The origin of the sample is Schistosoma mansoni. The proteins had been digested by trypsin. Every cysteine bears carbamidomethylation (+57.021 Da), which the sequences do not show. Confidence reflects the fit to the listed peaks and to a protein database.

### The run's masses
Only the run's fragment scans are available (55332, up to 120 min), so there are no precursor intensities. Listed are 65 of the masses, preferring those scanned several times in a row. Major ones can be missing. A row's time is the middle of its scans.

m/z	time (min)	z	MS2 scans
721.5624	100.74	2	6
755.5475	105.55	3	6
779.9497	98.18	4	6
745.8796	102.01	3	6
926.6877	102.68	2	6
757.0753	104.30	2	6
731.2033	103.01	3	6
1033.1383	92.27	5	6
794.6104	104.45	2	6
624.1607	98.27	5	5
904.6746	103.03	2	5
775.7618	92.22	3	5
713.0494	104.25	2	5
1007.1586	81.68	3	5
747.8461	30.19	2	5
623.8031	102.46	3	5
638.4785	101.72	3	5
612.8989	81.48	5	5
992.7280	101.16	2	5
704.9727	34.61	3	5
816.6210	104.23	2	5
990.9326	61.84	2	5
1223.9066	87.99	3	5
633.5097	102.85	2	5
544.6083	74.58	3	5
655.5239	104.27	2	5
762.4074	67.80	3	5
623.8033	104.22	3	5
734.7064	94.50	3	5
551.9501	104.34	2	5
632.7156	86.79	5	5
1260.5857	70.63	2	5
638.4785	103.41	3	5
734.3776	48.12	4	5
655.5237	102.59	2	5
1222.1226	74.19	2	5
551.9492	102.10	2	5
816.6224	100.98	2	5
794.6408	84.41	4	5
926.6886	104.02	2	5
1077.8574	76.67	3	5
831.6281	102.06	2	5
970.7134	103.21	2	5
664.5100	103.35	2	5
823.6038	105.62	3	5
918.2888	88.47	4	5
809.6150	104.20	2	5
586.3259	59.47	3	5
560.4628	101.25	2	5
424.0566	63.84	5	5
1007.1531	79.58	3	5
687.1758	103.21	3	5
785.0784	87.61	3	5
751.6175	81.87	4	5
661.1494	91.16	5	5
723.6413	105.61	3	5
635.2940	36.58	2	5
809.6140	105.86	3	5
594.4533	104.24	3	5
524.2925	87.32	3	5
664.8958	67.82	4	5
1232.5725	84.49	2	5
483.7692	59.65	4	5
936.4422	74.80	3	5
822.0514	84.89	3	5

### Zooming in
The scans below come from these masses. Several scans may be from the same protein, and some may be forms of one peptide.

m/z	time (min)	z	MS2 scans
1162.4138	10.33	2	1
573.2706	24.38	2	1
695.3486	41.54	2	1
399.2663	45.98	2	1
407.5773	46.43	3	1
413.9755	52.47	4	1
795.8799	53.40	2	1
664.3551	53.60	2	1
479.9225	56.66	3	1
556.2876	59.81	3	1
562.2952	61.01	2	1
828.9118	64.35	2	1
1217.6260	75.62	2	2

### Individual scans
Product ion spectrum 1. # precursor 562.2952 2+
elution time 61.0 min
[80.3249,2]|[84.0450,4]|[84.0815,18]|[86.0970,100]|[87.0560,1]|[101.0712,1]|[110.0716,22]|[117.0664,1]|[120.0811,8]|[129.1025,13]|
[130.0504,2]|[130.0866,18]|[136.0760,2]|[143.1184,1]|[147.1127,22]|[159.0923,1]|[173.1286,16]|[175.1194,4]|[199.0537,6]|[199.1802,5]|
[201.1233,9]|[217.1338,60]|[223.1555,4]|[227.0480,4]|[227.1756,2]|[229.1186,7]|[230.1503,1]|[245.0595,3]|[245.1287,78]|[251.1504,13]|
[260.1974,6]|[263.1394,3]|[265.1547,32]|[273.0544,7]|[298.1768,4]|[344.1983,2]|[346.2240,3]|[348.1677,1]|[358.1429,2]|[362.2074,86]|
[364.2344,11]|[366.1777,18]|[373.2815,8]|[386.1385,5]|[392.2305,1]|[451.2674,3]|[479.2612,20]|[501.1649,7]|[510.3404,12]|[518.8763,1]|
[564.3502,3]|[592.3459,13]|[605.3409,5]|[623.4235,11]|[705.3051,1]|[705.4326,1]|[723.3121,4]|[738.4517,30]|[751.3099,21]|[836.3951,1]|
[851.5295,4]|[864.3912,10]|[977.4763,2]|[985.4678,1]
Ions assigned: no assignments
Putative IDs: no confident match

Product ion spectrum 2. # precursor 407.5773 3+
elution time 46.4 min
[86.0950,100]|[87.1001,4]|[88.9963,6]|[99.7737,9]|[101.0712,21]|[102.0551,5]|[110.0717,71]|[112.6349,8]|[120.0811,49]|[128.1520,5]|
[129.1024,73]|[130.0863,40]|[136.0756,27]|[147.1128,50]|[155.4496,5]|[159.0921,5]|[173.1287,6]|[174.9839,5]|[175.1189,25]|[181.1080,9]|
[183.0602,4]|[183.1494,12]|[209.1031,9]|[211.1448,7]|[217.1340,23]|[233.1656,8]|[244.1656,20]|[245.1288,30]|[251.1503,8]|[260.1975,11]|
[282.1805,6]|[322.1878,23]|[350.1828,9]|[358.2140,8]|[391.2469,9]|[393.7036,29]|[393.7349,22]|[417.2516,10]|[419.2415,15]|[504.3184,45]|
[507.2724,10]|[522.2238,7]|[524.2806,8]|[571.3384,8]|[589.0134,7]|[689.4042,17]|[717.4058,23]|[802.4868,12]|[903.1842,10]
Ions assigned: 86.0950 (imm L/I), 129.1024 (y1-H2O), 110.0717 (imm H), 147.1128 (y1), 120.0811 (imm F), 504.3184 (y4), 130.0863 (y1-NH3), 245.1288 (int PF), 322.1878 (int LAH), 717.4058 (b7), 217.1340 (int PF-CO), 101.0712 (imm Q), 689.4042 (y6), 419.2415 (b4), 802.4868 (y7), 183.1494 (a2), 260.1975 (y2), 209.1031 (int AH), 181.1080 (int AH-CO), 391.2469 (a4), 251.1503 (int HL), 571.3384 (b6-H2O), 358.2140 (int PFL), 211.1448 (b2), 282.1805 (b3)
Putative IDs: {"PLAHLGQPFLK": "99%"}

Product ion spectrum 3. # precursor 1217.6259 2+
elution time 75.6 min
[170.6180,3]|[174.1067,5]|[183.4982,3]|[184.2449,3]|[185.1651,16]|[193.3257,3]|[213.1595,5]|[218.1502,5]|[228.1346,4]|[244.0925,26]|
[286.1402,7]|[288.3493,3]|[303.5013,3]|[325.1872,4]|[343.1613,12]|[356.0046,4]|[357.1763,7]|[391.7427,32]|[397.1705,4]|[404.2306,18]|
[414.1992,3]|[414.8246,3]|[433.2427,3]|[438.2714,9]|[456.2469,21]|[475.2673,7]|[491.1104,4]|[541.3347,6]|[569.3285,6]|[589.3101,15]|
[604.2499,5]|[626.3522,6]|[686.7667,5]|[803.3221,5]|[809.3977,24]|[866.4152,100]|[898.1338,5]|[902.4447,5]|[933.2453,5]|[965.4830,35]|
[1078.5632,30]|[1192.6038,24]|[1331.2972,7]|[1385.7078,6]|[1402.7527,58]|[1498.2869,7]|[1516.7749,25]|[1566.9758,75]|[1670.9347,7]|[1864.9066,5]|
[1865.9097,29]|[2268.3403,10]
Ions assigned: 866.4152 (y8), 1402.7527 (y13), 965.4830 (y9), 1078.5632 (y10), 1865.9097 (y17), 244.0925 (int QD), 1516.7749 (y14), 1192.6038 (y11), 809.3977 (y7), 456.2469 (b4), 404.2306 (y3), 185.1651 (a2), 589.3101 (y5), 343.1613 (int VQD), 438.2714 (int PLNL), 475.2673 (y4), 286.1402 (int DLG), 357.1763 (int QDL), 541.3347 (a5), 1385.7078 (y13-NH3), 569.3285 (b5), 626.3522 (b6), 213.1595 (b2), 218.1502 (y2), 228.1346 (int VQ), 325.1872 (int NPL), 414.1992 (int QDLG)
Putative IDs: {"IVQDLGYENPLNLVGGYNAWAK": "99%"}

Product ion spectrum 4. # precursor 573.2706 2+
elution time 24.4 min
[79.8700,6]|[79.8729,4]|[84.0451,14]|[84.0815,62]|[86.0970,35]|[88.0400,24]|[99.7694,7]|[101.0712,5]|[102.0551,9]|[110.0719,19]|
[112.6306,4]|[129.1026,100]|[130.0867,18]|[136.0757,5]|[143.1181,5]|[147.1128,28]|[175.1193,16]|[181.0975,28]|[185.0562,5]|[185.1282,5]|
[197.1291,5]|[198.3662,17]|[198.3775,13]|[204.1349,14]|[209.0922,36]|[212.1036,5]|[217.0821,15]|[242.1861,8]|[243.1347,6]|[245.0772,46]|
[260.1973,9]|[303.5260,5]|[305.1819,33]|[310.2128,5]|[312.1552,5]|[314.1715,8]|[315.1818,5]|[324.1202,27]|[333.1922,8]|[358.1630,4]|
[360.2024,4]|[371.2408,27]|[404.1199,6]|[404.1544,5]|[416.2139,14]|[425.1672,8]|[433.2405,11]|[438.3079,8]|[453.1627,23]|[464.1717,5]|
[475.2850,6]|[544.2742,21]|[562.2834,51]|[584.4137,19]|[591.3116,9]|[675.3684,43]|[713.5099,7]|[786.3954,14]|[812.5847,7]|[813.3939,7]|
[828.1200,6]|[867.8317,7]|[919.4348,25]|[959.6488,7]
Ions assigned: 129.1026 (y1-H2O), 84.0815 (imm K-NH3), 562.2834 (y5), 675.3684 (y6), 209.0922 (b2-H2O), 86.0970 (imm L/I), 305.1819 (y3), 147.1128 (y1), 324.1202 (b3-H2O), 919.4348 (y8), 88.0400 (imm D), 453.1627 (b4-H2O), 544.2742 (y5-H2O), 130.0867 (y1-NH3), 416.2139 (y4-NH3), 84.0451 (imm E-H2O), 204.1349 (y2), 786.3954 (y7-H2O), 433.2405 (y4), 102.0551 (a1), 101.0712 (imm Q), 358.1630 (int DEL)
Putative IDs: {"EPDELEQTGK": "99%"}

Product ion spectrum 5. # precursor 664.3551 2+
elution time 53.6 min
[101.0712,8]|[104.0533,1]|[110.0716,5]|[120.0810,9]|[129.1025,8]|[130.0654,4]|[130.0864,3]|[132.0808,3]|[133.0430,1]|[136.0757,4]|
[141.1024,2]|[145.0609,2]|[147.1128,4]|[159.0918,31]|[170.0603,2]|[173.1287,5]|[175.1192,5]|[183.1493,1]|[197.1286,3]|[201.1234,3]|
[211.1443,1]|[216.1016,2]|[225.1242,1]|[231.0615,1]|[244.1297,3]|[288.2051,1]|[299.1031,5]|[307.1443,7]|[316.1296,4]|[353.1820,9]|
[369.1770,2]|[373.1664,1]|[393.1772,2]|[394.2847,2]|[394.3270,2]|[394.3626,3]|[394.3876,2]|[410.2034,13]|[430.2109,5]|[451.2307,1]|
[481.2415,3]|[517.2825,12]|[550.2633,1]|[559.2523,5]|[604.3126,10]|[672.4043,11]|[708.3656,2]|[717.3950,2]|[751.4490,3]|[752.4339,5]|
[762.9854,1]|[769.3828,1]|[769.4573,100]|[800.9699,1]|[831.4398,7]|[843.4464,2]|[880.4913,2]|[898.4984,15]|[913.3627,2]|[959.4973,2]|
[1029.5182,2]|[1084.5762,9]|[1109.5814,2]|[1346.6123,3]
Ions assigned: 769.4573 (y7), 159.0918 (imm W), 898.4984 (y8), 672.4043 (y6), 1084.5762 (y9), 559.2523 (b5), 752.4339 (y7-NH3), 430.2109 (b4), 175.1192 (y1), 173.1287 (int VT-CO), 316.1296 (int WE), 201.1234 (int VT), 244.1297 (b3), 751.4490 (y7-H2O), 880.4913 (y8-H2O), 145.0609 (b2), 288.2051 (y2)
Putative IDs: {"SGVWEPPSVTLR": "99%"}

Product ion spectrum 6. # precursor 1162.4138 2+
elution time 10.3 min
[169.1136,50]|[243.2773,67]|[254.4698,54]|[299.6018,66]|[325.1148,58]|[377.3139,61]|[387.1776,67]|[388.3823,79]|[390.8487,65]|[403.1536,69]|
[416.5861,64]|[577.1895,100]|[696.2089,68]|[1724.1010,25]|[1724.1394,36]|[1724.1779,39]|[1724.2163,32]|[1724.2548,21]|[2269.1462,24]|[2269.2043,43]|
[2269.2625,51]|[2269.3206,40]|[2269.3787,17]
Ions assigned: no assignments
Putative IDs: not identified

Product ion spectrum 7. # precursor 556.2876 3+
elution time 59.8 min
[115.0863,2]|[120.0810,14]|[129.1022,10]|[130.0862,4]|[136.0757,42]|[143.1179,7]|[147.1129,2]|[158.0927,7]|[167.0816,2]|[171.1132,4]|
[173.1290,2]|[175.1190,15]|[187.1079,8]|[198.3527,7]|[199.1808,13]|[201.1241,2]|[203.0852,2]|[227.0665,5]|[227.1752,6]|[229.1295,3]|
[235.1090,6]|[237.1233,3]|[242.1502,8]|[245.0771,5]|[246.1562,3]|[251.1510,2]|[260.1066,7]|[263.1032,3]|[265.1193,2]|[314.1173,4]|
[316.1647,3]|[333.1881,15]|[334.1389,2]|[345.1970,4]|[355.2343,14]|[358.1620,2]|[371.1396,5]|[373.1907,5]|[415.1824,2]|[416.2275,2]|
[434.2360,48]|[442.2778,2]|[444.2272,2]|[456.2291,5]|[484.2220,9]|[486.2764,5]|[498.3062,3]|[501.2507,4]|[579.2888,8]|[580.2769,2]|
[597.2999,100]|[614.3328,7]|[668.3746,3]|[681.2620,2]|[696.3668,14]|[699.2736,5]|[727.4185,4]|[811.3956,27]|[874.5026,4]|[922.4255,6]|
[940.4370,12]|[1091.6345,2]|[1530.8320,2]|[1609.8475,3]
Ions assigned: 597.2999 (y5), 434.2360 (y4), 136.0757 (imm Y), 811.3956 (y7), 333.1881 (y3), 175.1190 (y1), 696.3668 (y6), 355.2343 (b3), 199.1808 (a2), 940.4370 (y8), 579.2888 (y5-H2O), 242.1502 (int LQ), 143.1179 (int GI-CO), 614.3328 (b6), 158.0927 (y1-NH3), 260.1066 (int QM), 227.1752 (b2), 922.4255 (y8-H2O), 227.0665 (int ED-H2O), 373.1907 (int LQM), 486.2764 (b4), 245.0771 (int ED), 727.4185 (b7), 171.1132 (int GI), 316.1647 (y3-NH3), 229.1295 (y2-NH3), 237.1233 (int YT-CO), 246.1562 (y2), 415.1824 (int GIED), 444.2272 (int LQMA), 358.1620 (int IED), 203.0852 (int MA), 265.1193 (int YT), 416.2275 (y4-H2O), 580.2769 (y5-NH3)
Putative IDs: {"LLQMAGIEDVYTSAR": "99%"}

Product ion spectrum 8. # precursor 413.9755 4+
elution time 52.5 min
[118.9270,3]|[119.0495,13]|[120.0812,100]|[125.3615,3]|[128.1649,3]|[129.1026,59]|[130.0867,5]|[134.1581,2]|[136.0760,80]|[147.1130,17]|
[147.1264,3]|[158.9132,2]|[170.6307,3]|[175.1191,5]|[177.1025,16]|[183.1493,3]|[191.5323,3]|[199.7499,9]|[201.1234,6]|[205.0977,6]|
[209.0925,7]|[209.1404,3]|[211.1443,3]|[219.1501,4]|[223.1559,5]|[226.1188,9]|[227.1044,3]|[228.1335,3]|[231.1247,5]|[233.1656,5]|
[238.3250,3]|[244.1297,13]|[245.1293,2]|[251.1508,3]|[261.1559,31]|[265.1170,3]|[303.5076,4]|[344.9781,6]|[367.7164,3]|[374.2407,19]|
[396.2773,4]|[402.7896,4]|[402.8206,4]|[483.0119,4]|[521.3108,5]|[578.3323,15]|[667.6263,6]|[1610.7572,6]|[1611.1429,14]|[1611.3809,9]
Ions assigned: 120.0812 (imm F), 136.0760 (imm Y), 129.1026 (y1-H2O), 261.1559 (y2), 374.2407 (y3), 147.1130 (y1), 177.1025 (b3 2+), 578.3323 (y5), 244.1297 (y2-NH3), 205.0977 (int GF), 521.3108 (y4), 223.1559 (int HI-CO), 130.0867 (y1-NH3), 251.1508 (int HI), 228.1335 (int LN)
Putative IDs: {"SKHIFVEYAGFLNK": "90%"}

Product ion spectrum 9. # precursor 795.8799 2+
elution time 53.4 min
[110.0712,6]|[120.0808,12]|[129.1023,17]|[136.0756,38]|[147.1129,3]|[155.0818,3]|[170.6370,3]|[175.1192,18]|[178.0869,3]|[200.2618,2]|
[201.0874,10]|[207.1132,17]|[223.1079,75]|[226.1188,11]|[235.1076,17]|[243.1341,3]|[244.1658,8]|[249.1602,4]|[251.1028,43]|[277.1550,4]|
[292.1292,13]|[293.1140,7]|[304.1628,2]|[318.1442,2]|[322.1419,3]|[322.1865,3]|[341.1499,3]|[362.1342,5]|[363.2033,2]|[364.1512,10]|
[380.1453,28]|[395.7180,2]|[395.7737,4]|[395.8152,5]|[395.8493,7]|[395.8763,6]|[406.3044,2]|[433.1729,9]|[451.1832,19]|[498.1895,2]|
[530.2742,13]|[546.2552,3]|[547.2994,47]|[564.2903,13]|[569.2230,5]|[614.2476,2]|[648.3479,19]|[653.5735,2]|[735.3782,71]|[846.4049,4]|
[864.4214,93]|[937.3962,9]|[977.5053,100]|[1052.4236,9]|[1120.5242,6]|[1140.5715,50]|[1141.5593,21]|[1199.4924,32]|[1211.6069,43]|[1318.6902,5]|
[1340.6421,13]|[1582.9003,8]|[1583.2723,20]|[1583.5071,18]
Ions assigned: 977.5053 (y8), 864.4214 (y7), 223.1079 (a2), 735.3782 (y6), 1140.5715 (y9), 547.2994 (y4), 1211.6069 (y10), 251.1028 (b2), 136.0756 (imm Y), 380.1453 (b3), 648.3479 (y5), 451.1832 (b4), 175.1192 (y1), 530.2742 (y4-NH3), 1340.6421 (y11), 120.0808 (imm F), 226.1188 (int PQ), 201.0874 (int EA), 364.1512 (int YEA), 433.1729 (b4-H2O), 293.1140 (int YE), 362.1342 (b3-H2O), 249.1602 (int YL-CO), 846.4049 (y7-H2O), 277.1550 (int YL), 243.1341 (int LE), 322.1865 (y2), 614.2476 (b5)
Putative IDs: {"SYEAYLESTPQFR": "99%"}
Probably mixed in: AYGVFDEEDGNAFR, charge 2, m/z 795.35; its peaks: 235.1076 (b2), 292.1292 (b3), 564.2903 (y5), 937.3962 (y8), 1052.4236 (y9), 1199.4924 (y10)

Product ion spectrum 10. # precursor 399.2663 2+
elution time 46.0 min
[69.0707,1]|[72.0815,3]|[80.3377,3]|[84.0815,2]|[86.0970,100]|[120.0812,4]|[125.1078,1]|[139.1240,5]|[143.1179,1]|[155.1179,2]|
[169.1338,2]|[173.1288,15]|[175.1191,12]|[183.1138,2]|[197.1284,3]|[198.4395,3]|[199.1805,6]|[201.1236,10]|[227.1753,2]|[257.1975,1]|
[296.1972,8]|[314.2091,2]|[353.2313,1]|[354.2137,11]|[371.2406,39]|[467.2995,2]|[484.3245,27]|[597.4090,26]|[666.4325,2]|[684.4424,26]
Ions assigned: 86.0970 (imm L/I), 371.2406 (y3), 484.3245 (y4), 597.4090 (y5), 684.4424 (y6), 173.1288 (a2), 175.1191 (y1), 354.2137 (y3-NH3), 201.1236 (b2), 296.1972 (b3-H2O), 199.1805 (int II-CO), 72.0815 (imm V), 197.1284 (int PV), 169.1338 (int PV-CO), 227.1753 (int II), 183.1138 (b2-H2O), 666.4325 (y6-H2O), 314.2091 (b3), 467.2995 (y4-NH3), 353.2313 (y3-H2O)
Putative IDs: {"LSIIPVR": "99%"}

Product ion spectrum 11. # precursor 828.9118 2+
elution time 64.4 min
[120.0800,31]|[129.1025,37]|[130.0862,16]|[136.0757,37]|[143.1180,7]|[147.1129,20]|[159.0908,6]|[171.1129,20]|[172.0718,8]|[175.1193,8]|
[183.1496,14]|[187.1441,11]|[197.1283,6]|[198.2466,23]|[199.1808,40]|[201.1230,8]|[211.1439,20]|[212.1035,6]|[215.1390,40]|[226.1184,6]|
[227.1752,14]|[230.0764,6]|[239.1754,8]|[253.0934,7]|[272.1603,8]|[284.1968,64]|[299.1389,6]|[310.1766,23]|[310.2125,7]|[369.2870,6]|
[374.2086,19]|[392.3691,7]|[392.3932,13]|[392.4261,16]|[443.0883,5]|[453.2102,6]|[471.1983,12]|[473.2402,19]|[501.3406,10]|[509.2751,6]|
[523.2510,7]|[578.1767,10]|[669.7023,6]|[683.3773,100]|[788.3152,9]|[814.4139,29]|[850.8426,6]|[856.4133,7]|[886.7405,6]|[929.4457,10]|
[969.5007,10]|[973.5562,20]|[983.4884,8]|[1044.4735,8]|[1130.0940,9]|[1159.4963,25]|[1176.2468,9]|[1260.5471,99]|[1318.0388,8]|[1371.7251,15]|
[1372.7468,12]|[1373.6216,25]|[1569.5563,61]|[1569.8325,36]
Ions assigned: 683.3773 (y5), 1260.5471 (y10), 284.1968 (b3), 199.1808 (int II-CO), 215.1390 (int IT), 136.0757 (imm Y), 129.1025 (y1-H2O), 814.4139 (y6), 1159.4963 (y9), 1373.6216 (y11), 310.1766 (y2), 211.1439 (int PL), 147.1129 (y1), 171.1129 (b2), 374.2086 (int PLY), 473.2402 (y3), 130.0862 (y1-NH3), 227.1752 (int II), 183.1496 (int PL-CO), 187.1441 (int IT-CO), 929.4457 (y7), 1044.4735 (y8), 143.1180 (a2), 197.1283 (int IT-H2O)
Putative IDs: {"LGIITDDDMPLYYK": "99%"}

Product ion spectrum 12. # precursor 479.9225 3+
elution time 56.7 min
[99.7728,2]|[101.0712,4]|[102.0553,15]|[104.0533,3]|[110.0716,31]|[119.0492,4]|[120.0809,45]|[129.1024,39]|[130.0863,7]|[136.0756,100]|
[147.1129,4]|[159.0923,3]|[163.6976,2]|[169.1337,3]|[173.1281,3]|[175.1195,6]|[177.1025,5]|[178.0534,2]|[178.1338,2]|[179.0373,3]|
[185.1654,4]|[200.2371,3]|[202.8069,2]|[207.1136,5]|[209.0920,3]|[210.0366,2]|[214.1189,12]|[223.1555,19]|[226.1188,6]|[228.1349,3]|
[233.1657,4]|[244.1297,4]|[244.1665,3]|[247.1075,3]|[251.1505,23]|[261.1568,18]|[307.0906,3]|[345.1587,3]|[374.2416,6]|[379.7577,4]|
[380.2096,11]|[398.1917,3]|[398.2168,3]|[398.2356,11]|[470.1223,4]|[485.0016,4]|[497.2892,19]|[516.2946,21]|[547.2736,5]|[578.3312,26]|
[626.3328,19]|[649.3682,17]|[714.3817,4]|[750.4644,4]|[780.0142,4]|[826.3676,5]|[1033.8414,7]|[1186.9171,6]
Against scan 8, the neutral mass is about 215.13 Da lighter. Shared peaks include that scan's y1, y2, y3 and y5.
Ions assigned: 136.0756 (imm Y), 120.0809 (imm F), 129.1024 (y1-H2O), 110.0716 (imm H), 578.3312 (y5), 251.1505 (b2), 626.3328 (b5), 497.2892 (b4), 223.1555 (a2), 261.1568 (y2), 649.3682 (y6), 102.0553 (imm E), 380.2096 (b3-H2O), 130.0863 (y1-NH3), 374.2416 (y3), 244.1297 (y2-NH3), 147.1129 (y1), 398.2168 (b3), 228.1349 (int LN)
Putative IDs: {"HIFVEYAGFLNK": "99%"}

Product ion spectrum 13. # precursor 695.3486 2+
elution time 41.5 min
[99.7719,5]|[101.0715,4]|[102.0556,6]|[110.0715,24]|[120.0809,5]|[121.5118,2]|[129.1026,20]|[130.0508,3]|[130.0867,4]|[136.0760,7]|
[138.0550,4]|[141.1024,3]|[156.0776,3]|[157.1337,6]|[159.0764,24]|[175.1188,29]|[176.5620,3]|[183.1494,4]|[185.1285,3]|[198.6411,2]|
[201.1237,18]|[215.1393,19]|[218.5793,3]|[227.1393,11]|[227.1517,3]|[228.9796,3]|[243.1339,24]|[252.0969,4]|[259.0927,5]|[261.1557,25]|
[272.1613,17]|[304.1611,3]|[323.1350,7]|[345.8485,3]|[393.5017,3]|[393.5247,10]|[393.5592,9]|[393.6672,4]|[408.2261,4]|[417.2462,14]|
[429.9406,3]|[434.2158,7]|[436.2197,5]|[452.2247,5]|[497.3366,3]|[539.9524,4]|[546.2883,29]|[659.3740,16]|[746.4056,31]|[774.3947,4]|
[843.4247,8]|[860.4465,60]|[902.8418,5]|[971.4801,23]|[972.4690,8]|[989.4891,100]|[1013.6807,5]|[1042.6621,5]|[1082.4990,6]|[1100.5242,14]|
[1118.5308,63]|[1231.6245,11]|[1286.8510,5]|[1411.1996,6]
Ions assigned: 989.4891 (y8), 1118.5308 (y9), 860.4465 (y7), 746.4056 (y6), 546.2883 (y4), 175.1188 (y1), 243.1339 (int LE), 159.0764 (b2), 971.4801 (y8-H2O), 215.1393 (int LE-CO), 201.1237 (int SI), 272.1613 (b3), 659.3740 (y5), 1100.5242 (y9-H2O), 417.2462 (y3), 1231.6245 (y10), 972.4690 (y8-NH3), 843.4247 (y7-NH3), 157.1337 (int AL-CO), 102.0556 (imm E), 259.0927 (int EE), 185.1285 (int AL), 304.1611 (y2)
Putative IDs: {"SALEENSIELER": "99%"}

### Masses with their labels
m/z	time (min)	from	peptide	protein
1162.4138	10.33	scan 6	unassigned	-
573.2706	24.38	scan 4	EPDELEQTGK	Rhodanese domain-containing protein (G4VPN9)
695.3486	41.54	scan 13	SALEENSIELER	Putative rab6 gtpase activating protein, gapcena (Rabgap1 protein) (A0A3Q0KBZ7)
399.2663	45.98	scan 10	LSIIPVR	Small ribosomal subunit protein uS5 (G4VH46)
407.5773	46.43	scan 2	PLAHLGQPFLK	Ribosomal protein S6 kinase (A0A5K4FBQ1)
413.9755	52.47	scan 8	SKHIFVEYAGFLNK	Small ribosomal subunit protein uS5 (G4VH46)
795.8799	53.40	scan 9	SYEAYLESTPQFR	S1 motif domain-containing protein (G4LYW7)
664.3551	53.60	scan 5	SGVWEPPSVTLR	Putative rab6 gtpase activating protein, gapcena (Rabgap1 protein) (A0A3Q0KBZ7)
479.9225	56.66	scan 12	HIFVEYAGFLNK	Small ribosomal subunit protein uS5 (G4VH46)
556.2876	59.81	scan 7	LLQMAGIEDVYTSAR	Small ribosomal subunit protein uS5 (G4VH46)
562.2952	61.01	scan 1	unassigned	-
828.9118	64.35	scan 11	LGIITDDDMPLYYK	S1 motif domain-containing protein (G4LYW7)
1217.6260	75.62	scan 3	IVQDLGYENPLNLVGGYNAWAK	Rhodanese domain-containing protein (G4VPN9)

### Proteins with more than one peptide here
- Scans 3 and 4: 2 peptides of Rhodanese domain-containing protein (G4VPN9). These scans cover residues 70-79 and 134-155 of its 160 residues.
- Scans 5 and 13: 2 peptides of Putative rab6 gtpase activating protein, gapcena (Rabgap1 protein) (A0A3Q0KBZ7). These scans cover residues 164-175 and 823-834 of its 1010 residues.
- Scans 7, 8, 10 and 12: 4 peptides of Small ribosomal subunit protein uS5 (G4VH46). These scans cover residues 141-147, 194-208 and 243-256 of its 261 residues.
- Scans 9 and 11: 2 peptides of S1 motif domain-containing protein (G4LYW7). These scans cover residues 189-202 and 211-223 of its 968 residues.